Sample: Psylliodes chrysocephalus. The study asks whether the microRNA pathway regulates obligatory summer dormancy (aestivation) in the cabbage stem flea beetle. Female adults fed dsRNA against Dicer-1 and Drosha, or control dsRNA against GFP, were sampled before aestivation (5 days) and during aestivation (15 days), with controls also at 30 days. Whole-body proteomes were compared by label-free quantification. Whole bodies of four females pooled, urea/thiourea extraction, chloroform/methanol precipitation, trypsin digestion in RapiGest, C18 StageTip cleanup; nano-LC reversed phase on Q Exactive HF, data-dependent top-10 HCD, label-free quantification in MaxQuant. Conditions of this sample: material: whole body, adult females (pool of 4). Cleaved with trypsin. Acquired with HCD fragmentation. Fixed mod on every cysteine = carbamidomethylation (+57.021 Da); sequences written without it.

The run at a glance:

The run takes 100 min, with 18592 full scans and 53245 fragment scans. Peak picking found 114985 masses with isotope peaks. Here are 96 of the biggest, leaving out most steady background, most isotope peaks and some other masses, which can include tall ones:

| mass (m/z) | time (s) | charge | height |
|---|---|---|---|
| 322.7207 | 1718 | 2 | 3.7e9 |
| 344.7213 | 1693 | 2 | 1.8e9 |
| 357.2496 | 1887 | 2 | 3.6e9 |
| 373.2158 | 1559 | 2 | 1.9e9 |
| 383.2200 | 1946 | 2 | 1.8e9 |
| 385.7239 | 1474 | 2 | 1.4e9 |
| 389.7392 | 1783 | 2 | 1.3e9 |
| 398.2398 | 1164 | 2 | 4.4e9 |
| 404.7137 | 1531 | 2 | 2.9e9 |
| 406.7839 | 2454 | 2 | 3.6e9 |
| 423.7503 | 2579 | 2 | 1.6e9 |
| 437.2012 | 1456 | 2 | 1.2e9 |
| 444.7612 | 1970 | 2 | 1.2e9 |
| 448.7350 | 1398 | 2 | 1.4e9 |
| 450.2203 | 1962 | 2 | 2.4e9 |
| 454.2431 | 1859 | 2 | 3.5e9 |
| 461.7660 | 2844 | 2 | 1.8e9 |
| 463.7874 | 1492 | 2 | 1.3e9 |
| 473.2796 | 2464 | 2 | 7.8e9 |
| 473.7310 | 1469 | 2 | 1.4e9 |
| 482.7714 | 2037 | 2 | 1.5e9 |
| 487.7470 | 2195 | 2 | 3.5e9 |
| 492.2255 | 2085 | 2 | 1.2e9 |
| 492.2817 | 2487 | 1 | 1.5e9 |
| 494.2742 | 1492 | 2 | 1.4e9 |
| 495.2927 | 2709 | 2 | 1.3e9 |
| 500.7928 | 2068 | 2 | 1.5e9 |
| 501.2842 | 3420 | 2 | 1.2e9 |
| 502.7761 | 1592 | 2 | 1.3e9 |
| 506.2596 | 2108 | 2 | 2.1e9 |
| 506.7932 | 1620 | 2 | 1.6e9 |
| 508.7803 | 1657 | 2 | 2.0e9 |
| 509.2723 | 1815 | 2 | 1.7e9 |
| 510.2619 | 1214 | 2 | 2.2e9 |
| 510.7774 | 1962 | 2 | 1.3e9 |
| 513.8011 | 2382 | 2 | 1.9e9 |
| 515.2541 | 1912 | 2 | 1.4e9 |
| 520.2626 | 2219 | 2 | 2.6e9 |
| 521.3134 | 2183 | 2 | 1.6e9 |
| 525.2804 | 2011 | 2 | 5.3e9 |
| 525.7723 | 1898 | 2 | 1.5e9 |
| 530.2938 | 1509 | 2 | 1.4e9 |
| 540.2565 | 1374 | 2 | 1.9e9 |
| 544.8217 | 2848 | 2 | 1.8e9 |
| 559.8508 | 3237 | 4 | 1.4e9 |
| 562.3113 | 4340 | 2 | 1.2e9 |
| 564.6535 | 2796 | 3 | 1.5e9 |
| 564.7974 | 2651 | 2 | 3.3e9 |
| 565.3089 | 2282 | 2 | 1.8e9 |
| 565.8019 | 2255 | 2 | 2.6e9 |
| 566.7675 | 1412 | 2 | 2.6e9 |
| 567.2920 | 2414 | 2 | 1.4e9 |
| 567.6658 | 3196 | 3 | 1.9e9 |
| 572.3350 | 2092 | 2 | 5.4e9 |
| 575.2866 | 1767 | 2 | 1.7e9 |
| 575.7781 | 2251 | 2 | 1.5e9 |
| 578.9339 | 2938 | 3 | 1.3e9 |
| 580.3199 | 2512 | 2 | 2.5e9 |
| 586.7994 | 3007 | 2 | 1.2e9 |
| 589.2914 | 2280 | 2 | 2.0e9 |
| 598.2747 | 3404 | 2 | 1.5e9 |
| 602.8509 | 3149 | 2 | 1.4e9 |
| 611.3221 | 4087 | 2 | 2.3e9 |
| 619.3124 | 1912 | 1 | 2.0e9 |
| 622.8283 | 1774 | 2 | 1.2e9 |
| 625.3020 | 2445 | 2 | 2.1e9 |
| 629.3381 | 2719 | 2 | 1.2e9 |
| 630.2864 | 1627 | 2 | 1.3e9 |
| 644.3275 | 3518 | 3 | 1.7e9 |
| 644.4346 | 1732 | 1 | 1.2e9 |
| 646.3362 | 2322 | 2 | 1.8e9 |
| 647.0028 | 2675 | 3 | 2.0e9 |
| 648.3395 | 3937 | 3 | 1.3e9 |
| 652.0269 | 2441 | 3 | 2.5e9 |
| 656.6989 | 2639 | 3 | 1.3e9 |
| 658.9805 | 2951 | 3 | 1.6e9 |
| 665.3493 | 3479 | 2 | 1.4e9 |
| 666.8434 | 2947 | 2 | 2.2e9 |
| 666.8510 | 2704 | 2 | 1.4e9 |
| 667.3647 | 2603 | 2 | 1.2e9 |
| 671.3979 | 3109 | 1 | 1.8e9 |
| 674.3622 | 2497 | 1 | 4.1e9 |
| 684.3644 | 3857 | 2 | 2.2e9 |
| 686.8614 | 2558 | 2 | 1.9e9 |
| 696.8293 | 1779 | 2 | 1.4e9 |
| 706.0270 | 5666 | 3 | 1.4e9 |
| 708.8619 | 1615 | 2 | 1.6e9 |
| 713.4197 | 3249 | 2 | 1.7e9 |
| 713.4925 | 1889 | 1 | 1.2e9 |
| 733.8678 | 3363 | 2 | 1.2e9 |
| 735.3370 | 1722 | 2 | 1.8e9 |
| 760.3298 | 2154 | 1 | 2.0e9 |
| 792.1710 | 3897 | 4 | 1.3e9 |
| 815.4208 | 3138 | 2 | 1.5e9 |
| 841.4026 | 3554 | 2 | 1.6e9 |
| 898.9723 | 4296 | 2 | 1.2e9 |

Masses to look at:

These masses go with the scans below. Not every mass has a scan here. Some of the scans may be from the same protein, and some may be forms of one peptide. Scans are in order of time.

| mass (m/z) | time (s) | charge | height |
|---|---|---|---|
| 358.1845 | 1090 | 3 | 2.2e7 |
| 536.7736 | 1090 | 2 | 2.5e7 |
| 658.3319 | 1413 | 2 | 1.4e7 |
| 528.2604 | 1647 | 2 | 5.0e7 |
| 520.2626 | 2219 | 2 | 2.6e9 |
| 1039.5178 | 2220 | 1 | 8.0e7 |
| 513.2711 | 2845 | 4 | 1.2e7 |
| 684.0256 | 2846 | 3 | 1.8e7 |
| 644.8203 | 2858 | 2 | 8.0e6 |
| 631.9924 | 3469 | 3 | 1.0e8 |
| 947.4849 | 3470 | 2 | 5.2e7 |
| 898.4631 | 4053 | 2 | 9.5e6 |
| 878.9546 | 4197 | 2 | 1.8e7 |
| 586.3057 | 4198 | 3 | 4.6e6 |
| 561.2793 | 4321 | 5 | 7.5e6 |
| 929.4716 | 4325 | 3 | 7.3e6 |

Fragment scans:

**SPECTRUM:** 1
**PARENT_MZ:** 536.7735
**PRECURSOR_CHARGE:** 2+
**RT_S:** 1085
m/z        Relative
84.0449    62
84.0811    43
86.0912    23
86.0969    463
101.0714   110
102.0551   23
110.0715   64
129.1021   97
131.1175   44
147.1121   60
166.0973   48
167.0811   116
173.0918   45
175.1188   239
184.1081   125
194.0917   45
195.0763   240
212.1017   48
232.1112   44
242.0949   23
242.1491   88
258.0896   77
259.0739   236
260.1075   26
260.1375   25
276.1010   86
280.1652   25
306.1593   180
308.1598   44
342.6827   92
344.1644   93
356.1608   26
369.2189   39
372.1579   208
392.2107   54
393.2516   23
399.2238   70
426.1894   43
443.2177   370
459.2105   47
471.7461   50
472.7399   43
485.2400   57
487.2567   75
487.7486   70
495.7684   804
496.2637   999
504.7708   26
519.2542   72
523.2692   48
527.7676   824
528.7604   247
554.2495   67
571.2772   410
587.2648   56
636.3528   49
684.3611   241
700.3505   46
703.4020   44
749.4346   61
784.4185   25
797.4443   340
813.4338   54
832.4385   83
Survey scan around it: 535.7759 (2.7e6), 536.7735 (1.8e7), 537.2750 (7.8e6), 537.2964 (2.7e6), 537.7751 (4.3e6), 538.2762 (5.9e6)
What it could be:
1) QM[Oxidation]LLQHMR (confident, 99%)
Protein: Uncharacterized protein (PSYICH_LOCUS1702, A0A9P0CBI3)
Ion assignments: immonium Q-NH3 84.0449 | immonium L/I 86.0969 | a1 101.0714 | immonium H 110.0715 | y1 175.1188 | b2-CH4SO 212.1017 | internal LQ 242.1491 | b2-H2O 258.0896 | b2-NH3 259.0739 | b2 276.1010 | y2 306.1593 | y5^2 342.6827 | b3-NH3 372.1579 | y6^2 399.2238 | y3-NH3 426.1894 | y3 443.2177 | y7^2 472.7399 | b4-NH3 485.2400 | prec-CH4SO^2 504.7708 | prec-H2O^2 527.7676 | y4-NH3 554.2495 | y4 571.2772 | y5 684.3611 | y6 797.4443

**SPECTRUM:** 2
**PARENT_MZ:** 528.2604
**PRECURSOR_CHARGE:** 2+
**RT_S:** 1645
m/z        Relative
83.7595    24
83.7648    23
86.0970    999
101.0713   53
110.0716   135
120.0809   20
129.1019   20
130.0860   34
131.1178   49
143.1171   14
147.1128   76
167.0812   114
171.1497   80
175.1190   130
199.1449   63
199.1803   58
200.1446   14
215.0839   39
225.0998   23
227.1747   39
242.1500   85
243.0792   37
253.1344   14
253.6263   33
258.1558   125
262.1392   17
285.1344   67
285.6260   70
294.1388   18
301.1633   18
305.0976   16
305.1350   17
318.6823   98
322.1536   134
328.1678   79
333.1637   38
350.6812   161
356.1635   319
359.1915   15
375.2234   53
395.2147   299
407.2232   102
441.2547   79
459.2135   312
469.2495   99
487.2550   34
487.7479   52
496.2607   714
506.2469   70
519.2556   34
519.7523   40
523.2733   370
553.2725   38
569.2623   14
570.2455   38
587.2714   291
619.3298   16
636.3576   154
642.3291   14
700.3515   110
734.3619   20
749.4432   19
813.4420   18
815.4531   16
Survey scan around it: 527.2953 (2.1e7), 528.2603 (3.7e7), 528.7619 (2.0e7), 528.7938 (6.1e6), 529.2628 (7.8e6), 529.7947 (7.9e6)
What it could be:
1) [Gln->pyro-Glu]-QMLLQHM[Oxidation]R (confident, 99%)
Protein: Uncharacterized protein (PSYICH_LOCUS1702, A0A9P0CBI3)
Ion assignments: immonium L/I 86.0970 | immonium Q 101.0713 | immonium H 110.0716 | y1 175.1190 | internal LL-CO 199.1803 | a2 215.0839 | internal LL 227.1747 | internal LQ 242.1500 | b2 243.0792 | y2-CH4SO 258.1558 | y4-CH4SO^2 262.1392 | y4-NH3^2 285.6260 | y4^2 294.1388 | y5-CH4SO^2 318.6823 | y2 322.1536 | a3 328.1678 | y5^2 350.6812 | b3 356.1635 | y6-CH4SO^2 375.2234 | y3-CH4SO 395.2147 | y6^2 407.2232 | a4 441.2547 | y3 459.2135 | b4 469.2495 | prec-CH4SO^2 496.2607 | prec-H2O^2 519.2556 | prec-NH3^2 519.7523 | y4-CH4SO 523.2733 | y4-H2O 569.2623 | y4-NH3 570.2455 | y4 587.2714 | y5-CH4SO 636.3576 | y5 700.3515 | b6 734.3619 | y6-CH4SO 749.4432 | y6 813.4420

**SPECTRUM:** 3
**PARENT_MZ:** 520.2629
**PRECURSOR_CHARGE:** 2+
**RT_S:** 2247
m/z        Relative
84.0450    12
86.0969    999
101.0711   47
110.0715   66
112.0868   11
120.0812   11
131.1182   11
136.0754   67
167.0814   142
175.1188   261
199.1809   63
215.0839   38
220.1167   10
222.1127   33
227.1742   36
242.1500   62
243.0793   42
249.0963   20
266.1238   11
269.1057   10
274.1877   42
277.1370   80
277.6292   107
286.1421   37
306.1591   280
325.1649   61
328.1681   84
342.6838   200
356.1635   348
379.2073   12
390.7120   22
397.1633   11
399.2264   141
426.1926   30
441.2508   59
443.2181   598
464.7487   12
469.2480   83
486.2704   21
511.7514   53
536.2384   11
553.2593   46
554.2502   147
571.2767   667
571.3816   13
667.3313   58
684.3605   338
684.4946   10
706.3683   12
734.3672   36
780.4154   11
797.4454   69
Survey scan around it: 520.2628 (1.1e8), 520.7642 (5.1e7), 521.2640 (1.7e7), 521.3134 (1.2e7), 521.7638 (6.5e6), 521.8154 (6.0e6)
Relative to scan 2, the neutral mass is about 16.00 Da lighter. The peaks in common include that scan's b2, b3, b4, b6 and y1. Shifted by that mass, divided by the ion's charge: that scan's y2 to 306.1591, y3 to 443.2181, y4 to 571.2767, y4^2 to 286.1421, y5 to 684.3605.
What it could be:
1) [Gln->pyro-Glu]-QMLLQHMR (confident, 99%)
Protein: Uncharacterized protein (PSYICH_LOCUS1702, A0A9P0CBI3)
Ion assignments: a1 84.0450 | immonium L/I 86.0969 | immonium Q 101.0711 | immonium H 110.0715 | immonium R-NH3 112.0868 | y1 175.1188 | internal LL-CO 199.1809 | a2 215.0839 | internal LL 227.1742 | internal LQ 242.1500 | b2 243.0793 | internal QH 266.1238 | internal HM 269.1057 | y4-NH3^2 277.6292 | y4^2 286.1421 | y2 306.1591 | a3 328.1681 | y5^2 342.6838 | b3 356.1635 | internal LQH 379.2073 | y6-NH3^2 390.7120 | internal QHM 397.1633 | y6^2 399.2264 | y3-NH3 426.1926 | a4 441.2508 | y3 443.2181 | y7^2 464.7487 | b4 469.2480 | internal MLLQ 486.2704 | prec-NH3^2 511.7514 | y4-NH3 554.2502 | y4 571.2767 | y5-NH3 667.3313 | y5 684.3605 | a6 706.3683 | b6 734.3672 | y6-NH3 780.4154 | y6 797.4454

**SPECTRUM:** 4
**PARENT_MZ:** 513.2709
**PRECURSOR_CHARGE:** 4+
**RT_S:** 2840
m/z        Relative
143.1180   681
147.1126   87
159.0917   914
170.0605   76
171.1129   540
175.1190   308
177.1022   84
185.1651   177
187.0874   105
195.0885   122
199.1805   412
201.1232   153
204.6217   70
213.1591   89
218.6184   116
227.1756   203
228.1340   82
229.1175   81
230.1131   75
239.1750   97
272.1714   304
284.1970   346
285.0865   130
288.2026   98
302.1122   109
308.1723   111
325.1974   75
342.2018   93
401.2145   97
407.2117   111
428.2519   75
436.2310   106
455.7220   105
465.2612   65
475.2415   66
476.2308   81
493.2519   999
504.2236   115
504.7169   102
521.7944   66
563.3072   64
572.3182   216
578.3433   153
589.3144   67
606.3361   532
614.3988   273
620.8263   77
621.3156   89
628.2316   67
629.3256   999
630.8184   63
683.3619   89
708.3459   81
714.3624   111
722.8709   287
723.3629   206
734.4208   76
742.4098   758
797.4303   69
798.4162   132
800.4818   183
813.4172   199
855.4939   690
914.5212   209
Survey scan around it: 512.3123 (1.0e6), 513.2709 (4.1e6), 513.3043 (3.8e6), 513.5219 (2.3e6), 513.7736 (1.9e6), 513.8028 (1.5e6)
What it could be:
1) HGIQGLWDTQNWTPLKR (confident, 99%)
Protein: Uncharacterized protein (PSYICH_LOCUS1702, A0A9P0CBI3)
Ion assignments: immonium W 159.0917 | y1 175.1190 | b2 195.0885 | b4^2 218.6184 | b3 308.1723 | b4 436.2310 | b5-H2O 475.2415 | b5-NH3 476.2308 | b5 493.2519 | y8^2 521.7944 | y9-H2O^2 563.3072 | y9^2 572.3182 | a6 578.3433 | b6-NH3 589.3144 | b6 606.3361 | y5 614.3988 | y10-H2O^2 620.8263 | y10-NH3^2 621.3156 | y11-NH3^2 714.3624 | y11^2 722.8709 | y6 800.4818 | y7 914.5212

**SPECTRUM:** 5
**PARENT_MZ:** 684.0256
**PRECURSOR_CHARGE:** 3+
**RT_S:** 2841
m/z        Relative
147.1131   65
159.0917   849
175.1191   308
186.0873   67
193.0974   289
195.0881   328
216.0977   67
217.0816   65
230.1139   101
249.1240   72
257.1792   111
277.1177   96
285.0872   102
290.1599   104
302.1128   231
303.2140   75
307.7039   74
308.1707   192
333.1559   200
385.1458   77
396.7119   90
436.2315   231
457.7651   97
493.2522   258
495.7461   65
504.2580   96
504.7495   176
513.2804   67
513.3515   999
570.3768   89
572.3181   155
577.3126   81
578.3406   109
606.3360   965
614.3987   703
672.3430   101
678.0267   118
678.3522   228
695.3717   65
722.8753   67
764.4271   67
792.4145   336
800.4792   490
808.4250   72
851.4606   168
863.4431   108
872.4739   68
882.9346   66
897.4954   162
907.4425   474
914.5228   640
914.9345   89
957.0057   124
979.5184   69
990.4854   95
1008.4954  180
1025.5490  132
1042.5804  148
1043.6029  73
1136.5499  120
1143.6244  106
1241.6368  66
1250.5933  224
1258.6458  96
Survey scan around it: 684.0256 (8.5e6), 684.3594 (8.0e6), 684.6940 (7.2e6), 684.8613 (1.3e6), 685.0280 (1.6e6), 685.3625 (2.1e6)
Same neutral mass as scan 4, at another charge and at about the same time. Recurring here: scan 4's b5, b6, y1, y5, y6, y7, y9^2 and y11^2.
What it could be:
1) HGIQGLWDTQNWTPLKR (confident, 99%)
Protein: Uncharacterized protein (PSYICH_LOCUS1702, A0A9P0CBI3)
Ion assignments: immonium W 159.0917 | y1 175.1191 | internal QG 186.0873 | b2 195.0881 | internal DT 217.0816 | internal TQ 230.1139 | y4^2 257.1792 | b3-H2O 290.1599 | internal WD 302.1128 | y2 303.2140 | y5^2 307.7039 | b3 308.1707 | b7^2 396.7119 | b4 436.2315 | y7^2 457.7651 | b5 493.2522 | b9-H2O^2 495.7461 | b9^2 504.7495 | y8-NH3^2 513.2804 | y4 513.3515 | y9^2 572.3181 | a6 578.3406 | b6 606.3360 | y5 614.3987 | prec-H2O^3 678.0267 | prec-NH3^3 678.3522 | y11^2 722.8753 | b7 792.4145 | y6 800.4792 | y14-NH3^2 863.4431 | y7-NH3 897.4954 | b8 907.4425 | y7 914.5228 | y16^2 957.0057 | b9-H2O 990.4854 | b9 1008.4954 | y8-NH3 1025.5490 | y8 1042.5804 | b10 1136.5499 | y9 1143.6244 | y10-NH3 1241.6368 | b11 1250.5933 | y10 1258.6458

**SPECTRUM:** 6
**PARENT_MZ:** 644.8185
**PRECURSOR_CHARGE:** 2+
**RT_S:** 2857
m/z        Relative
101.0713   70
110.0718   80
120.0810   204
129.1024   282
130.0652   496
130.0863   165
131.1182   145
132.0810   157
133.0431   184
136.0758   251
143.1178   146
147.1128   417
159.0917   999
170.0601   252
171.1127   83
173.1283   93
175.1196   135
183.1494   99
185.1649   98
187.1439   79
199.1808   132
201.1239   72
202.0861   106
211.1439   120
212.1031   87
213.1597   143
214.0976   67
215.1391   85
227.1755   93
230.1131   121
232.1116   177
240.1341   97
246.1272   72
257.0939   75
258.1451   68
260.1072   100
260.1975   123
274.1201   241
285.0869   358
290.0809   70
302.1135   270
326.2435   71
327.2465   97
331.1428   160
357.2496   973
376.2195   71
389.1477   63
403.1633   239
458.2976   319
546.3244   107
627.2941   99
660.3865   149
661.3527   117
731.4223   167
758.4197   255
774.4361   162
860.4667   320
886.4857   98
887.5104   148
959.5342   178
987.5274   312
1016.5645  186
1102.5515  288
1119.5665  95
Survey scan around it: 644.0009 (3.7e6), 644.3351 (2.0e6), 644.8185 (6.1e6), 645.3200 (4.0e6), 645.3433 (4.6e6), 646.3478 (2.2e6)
What it could be:
1) WDTQNWTPLK (confident, 99%)
Protein: Uncharacterized protein (PSYICH_LOCUS1702, A0A9P0CBI3)
Ion assignments: immonium Q 101.0713 | y1-H2O 129.1024 | y1-NH3 130.0863 | y1 147.1128 | immonium W 159.0917 | y2 260.1975 | a2 274.1201 | b2 302.1135 | y3 357.2496 | b3 403.1633 | y4 458.2976 | y6 758.4197 | y7 886.4857 | y8 987.5274 | y9 1102.5515

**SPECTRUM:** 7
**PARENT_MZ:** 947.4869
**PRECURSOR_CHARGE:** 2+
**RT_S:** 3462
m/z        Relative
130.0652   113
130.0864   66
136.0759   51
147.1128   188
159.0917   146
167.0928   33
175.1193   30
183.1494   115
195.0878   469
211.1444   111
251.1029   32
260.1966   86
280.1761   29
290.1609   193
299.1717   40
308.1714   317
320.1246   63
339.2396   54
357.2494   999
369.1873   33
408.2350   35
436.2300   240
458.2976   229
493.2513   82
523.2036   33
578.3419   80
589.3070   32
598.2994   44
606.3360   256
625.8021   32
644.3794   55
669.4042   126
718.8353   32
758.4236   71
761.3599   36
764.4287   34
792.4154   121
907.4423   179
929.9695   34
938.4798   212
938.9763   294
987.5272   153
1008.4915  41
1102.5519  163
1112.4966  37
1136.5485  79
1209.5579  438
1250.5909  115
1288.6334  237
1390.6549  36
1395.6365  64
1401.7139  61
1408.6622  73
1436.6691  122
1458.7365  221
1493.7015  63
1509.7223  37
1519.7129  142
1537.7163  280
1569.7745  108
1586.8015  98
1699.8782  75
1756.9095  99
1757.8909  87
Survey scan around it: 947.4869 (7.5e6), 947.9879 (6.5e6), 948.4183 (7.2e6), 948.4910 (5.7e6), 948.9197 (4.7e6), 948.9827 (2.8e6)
Against scan 4, the neutral mass is about 156.10 Da lighter. Recurring here: that scan's b2, b3, b4, b5 and b6. Shifted by that mass: scan 4's y5 to 458.2976 (y4 here), y6 to 644.3794 (y5 here), y7 to 758.4236 (y6 here).
What it could be:
1) HGIQGLWDTQNWTPLK (confident, 99%)
Protein: Uncharacterized protein (PSYICH_LOCUS1702, A0A9P0CBI3)
Ion assignments: y1-NH3 130.0864 | y1 147.1128 | immonium W 159.0917 | a2 167.0928 | internal PL-CO 183.1494 | b2 195.0878 | internal PL 211.1444 | y2 260.1966 | a3 280.1761 | b3-H2O 290.1609 | internal GIQ 299.1717 | b3 308.1714 | y3-H2O 339.2396 | y3 357.2494 | a4 408.2350 | b4 436.2300 | y4 458.2976 | b5 493.2513 | a6 578.3419 | b6-NH3 589.3070 | b6 606.3360 | b11^2 625.8021 | y5 644.3794 | b12^2 718.8353 | y6 758.4236 | b7 792.4154 | b8 907.4423 | prec-H2O^2 938.4798 | prec-NH3^2 938.9763 | y8 987.5272 | b9 1008.4915 | y9 1102.5519 | b10 1136.5485 | b11 1250.5909 | y10 1288.6334 | y11 1401.7139 | b12 1436.6691 | y12 1458.7365 | a13 1509.7223 | b13-H2O 1519.7129 | b13 1537.7163 | y13-NH3 1569.7745 | y13 1586.8015 | y14 1699.8782 | y15 1756.9095

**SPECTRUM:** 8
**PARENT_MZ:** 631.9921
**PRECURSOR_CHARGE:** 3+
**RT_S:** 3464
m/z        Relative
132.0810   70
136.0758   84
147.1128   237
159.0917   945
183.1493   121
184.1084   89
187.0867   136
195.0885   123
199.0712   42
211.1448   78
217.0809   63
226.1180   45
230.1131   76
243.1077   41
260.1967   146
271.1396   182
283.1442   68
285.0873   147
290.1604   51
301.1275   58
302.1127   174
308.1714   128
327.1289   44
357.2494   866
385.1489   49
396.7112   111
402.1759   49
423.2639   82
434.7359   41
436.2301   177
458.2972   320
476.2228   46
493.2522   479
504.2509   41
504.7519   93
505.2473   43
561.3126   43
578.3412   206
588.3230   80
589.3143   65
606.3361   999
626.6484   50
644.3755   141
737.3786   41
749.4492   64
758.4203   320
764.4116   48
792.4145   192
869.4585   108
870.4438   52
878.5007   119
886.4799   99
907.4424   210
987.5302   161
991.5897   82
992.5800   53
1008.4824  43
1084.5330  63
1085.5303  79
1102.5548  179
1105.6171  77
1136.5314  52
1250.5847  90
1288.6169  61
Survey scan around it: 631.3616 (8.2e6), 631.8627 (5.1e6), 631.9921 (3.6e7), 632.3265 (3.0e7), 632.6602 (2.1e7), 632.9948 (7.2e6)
The same neutral mass as scan 7, at another charge and at about the same time. The peaks in common include that scan's y1, y2, y3, y4, y5, y6, y8 and y9.
What it could be:
1) HGIQGLWDTQNWTPLK (confident, 99%)
Protein: Uncharacterized protein (PSYICH_LOCUS1702, A0A9P0CBI3)
Ion assignments: y1 147.1128 | immonium W 159.0917 | internal PL-CO 183.1493 | b2 195.0885 | internal DT-H2O 199.0712 | internal PL 211.1448 | internal DT 217.0809 | internal TQ 230.1131 | internal QN 243.1077 | y2 260.1967 | b3-H2O 290.1604 | internal NW 301.1275 | internal WD 302.1127 | b3 308.1714 | y3 357.2494 | b7^2 396.7112 | internal NWT 402.1759 | y7-H2O^2 434.7359 | b4 436.2301 | y4 458.2972 | b5-NH3 476.2228 | b5 493.2522 | b9^2 504.7519 | a6 578.3412 | b6-H2O 588.3230 | b6-NH3 589.3143 | b6 606.3361 | y5 644.3755 | y6 758.4203 | b7 792.4145 | y7-NH3 869.4585 | y15-NH3^2 870.4438 | y7 886.4799 | b8 907.4424 | y8 987.5302 | b9 1008.4824 | y9-H2O 1084.5330 | y9-NH3 1085.5303 | y9 1102.5548 | b11 1250.5847

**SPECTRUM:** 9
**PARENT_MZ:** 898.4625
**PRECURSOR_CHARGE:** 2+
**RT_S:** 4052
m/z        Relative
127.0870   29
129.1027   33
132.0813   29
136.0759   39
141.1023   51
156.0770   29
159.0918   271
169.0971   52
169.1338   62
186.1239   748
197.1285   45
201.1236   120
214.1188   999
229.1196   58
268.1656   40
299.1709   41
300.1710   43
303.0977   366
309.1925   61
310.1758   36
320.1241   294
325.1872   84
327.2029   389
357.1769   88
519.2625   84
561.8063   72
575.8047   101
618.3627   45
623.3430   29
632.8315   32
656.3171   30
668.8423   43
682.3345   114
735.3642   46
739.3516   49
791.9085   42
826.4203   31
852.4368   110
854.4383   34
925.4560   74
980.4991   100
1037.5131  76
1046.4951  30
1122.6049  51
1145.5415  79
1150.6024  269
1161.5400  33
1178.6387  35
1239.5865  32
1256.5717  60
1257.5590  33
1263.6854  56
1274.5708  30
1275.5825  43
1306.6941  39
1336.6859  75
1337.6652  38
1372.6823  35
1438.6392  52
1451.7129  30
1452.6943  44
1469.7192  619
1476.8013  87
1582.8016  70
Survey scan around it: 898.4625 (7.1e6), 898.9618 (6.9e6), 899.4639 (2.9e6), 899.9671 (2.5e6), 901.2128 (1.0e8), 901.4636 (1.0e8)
What it could be:
1) NVLPVQGYHGIQGLWD (confident, 99%)
Protein: Uncharacterized protein (PSYICH_LOCUS1702, A0A9P0CBI3)
Ion assignments: immonium Y 136.0759 | immonium W 159.0918 | internal PV-CO 169.1338 | a2 186.1239 | internal PV 197.1285 | b2 214.1188 | internal GIQ 299.1709 | internal LW 300.1710 | b3-H2O 309.1925 | b3-NH3 310.1758 | y2 320.1241 | internal PVQ 325.1872 | b3 327.2029 | internal PVQGYH 682.3345 | y13^2 735.3642 | y14^2 791.9085 | b8-NH3 854.4383 | y8 925.4560 | y10 1145.5415 | b11 1178.6387 | y11-NH3 1256.5717 | b12 1306.6941 | y12 1372.6823 | y13-H2O 1451.7129 | y13-NH3 1452.6943 | y13 1469.7192 | b14 1476.8013 | y14 1582.8016

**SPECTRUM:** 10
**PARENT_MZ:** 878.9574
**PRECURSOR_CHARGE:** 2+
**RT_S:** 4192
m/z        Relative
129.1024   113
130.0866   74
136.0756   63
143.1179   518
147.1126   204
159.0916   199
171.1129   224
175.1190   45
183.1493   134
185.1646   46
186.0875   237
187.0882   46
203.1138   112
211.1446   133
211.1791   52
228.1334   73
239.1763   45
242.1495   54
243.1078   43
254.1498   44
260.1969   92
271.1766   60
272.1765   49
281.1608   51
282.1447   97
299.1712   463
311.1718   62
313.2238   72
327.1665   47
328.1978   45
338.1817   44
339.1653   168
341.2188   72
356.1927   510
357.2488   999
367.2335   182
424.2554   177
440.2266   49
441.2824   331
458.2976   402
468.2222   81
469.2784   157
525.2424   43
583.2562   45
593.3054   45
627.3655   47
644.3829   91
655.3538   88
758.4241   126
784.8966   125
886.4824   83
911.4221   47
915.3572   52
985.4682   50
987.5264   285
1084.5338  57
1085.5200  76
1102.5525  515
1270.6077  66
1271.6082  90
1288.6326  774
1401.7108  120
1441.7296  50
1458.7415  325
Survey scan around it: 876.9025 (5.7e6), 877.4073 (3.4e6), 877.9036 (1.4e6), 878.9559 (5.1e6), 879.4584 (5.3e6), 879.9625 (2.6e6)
Against scan 8, the neutral mass is about 137.05 Da lighter. The peaks in common include scan 8's y2, y3, y4, y5, y6, y7, y8 and y9. Moved by the same mass: scan 8's b3 to 171.1129 (b2 here), b4 to 299.1712 (b3 here), b5 to 356.1927 (b4 here), b6 to 469.2784 (b5 here), b7 to 655.3538 (b6 here).
What it could be:
1) GIQGLWDTQNWTPLK (confident, 99%)
Protein: Uncharacterized protein (PSYICH_LOCUS1702, A0A9P0CBI3)
Ion assignments: y1-H2O 129.1024 | y1-NH3 130.0866 | a2 143.1179 | y1 147.1126 | immonium W 159.0916 | b2 171.1129 | internal PL-CO 183.1493 | internal QG 186.0875 | internal PL 211.1446 | internal IQ 242.1495 | internal QN 243.1078 | y2 260.1969 | a3 271.1766 | b3-H2O 281.1608 | b3-NH3 282.1447 | b3 299.1712 | a4 328.1978 | b4-H2O 338.1817 | b4-NH3 339.1653 | b4 356.1927 | y3 357.2488 | a5 441.2824 | y4 458.2976 | b5 469.2784 | a6 627.3655 | y5 644.3829 | b6 655.3538 | y6 758.4241 | y13-H2O^2 784.8966 | y7 886.4824 | y8 987.5264 | y9-H2O 1084.5338 | y9-NH3 1085.5200 | y9 1102.5525 | y10-NH3 1271.6082 | y10 1288.6326 | y11 1401.7108 | y12 1458.7415

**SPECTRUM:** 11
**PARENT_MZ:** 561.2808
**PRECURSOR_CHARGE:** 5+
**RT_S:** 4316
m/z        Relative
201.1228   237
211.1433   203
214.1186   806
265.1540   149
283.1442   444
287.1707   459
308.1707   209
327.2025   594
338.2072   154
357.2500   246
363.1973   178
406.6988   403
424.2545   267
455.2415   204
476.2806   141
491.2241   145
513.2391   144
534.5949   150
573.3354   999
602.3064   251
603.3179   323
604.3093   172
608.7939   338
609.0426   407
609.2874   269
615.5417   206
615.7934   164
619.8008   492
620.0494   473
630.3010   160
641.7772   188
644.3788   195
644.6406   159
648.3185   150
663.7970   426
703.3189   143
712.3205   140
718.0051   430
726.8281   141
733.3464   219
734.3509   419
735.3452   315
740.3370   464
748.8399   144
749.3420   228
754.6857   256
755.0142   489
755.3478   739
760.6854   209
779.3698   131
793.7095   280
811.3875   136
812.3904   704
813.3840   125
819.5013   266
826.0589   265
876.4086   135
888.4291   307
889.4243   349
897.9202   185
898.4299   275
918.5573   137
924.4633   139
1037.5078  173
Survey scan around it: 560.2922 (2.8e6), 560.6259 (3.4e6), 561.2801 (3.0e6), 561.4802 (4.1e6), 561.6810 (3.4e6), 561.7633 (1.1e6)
What it could be:
1) NVLPVQGYHGIQGLWDTQNWTPLK + a potassium ion in place of a proton (+37.956 Da) (site open) (possible, 40%)
2) other (possible, 60%)
Protein: Uncharacterized protein (PSYICH_LOCUS1702, A0A9P0CBI3), if the peptide is right
Ion assignments: b2 214.1186 | internal HGI 308.1707 | b3 327.2025 | y3 357.2500 | b4 424.2545 | y5 644.3788 | y16^3 644.6406 | y10^2 663.7970 | y18^3 718.0051 | y12-NH3^2 740.3370 | y12^2 748.8399 | y12^2 M+1 749.3420 | y19^3 760.6854 | y20^3 793.7095 | y21^3 826.0589 | y15-NH3^2 889.4243 | y15^2 897.9202 | y15^2 M+1 898.4299

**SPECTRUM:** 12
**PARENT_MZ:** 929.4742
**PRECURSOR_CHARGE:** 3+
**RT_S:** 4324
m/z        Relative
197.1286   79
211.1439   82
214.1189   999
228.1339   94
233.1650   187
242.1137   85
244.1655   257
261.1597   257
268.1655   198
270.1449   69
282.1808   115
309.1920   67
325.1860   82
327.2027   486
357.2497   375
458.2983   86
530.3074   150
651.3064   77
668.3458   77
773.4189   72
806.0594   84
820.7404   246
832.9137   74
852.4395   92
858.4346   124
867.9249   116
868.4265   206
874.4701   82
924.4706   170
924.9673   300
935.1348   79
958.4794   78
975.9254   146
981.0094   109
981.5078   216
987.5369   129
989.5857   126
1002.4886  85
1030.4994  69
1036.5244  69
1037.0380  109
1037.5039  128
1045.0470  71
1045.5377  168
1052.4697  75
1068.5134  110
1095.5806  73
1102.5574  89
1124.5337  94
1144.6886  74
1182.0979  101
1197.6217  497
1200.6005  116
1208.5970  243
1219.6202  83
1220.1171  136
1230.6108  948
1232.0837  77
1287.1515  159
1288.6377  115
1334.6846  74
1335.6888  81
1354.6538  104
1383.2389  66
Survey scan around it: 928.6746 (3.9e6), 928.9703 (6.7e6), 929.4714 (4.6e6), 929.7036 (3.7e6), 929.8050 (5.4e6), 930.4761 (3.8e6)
What it could be: none found

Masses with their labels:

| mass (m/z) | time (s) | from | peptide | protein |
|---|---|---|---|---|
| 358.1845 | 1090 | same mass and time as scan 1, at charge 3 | QM[Oxidation]LLQHMR | Uncharacterized protein (A0A9P0CBI3) |
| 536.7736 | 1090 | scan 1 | QM[Oxidation]LLQHMR | Uncharacterized protein (A0A9P0CBI3) |
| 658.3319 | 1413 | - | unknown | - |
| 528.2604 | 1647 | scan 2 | [Gln->pyro-Glu]-QMLLQHM[Oxidation]R | Uncharacterized protein (A0A9P0CBI3) |
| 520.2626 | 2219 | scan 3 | [Gln->pyro-Glu]-QMLLQHMR | Uncharacterized protein (A0A9P0CBI3) |
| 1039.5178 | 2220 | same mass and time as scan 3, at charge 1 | [Gln->pyro-Glu]-QMLLQHMR | Uncharacterized protein (A0A9P0CBI3) |
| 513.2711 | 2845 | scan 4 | HGIQGLWDTQNWTPLKR | Uncharacterized protein (A0A9P0CBI3) |
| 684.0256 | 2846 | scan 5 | HGIQGLWDTQNWTPLKR | Uncharacterized protein (A0A9P0CBI3) |
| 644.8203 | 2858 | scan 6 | WDTQNWTPLK | Uncharacterized protein (A0A9P0CBI3) |
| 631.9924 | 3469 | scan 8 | HGIQGLWDTQNWTPLK | Uncharacterized protein (A0A9P0CBI3) |
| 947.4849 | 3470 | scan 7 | HGIQGLWDTQNWTPLK | Uncharacterized protein (A0A9P0CBI3) |
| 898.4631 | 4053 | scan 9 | NVLPVQGYHGIQGLWD | Uncharacterized protein (A0A9P0CBI3) |
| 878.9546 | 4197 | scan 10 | GIQGLWDTQNWTPLK | Uncharacterized protein (A0A9P0CBI3) |
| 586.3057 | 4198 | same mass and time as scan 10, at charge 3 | GIQGLWDTQNWTPLK | Uncharacterized protein (A0A9P0CBI3) |
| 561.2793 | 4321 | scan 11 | NVLPVQGYHGIQGLWDTQNWTPLK and a potassium ion in place of a proton (+37.956 Da), position not fixed by the fragments (only a guess) | Uncharacterized protein (A0A9P0CBI3), if the peptide is right |
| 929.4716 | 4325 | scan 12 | unknown | - |

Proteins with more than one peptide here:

- Scans 1, 2, 3, 4, 5, 6, 7, 8, 9 and 10: 6 peptides of Uncharacterized protein (PSYICH_LOCUS1702, A0A9P0CBI3). These scans cover residues 206-238 of its 375 residues. Scan 11 may belong here too.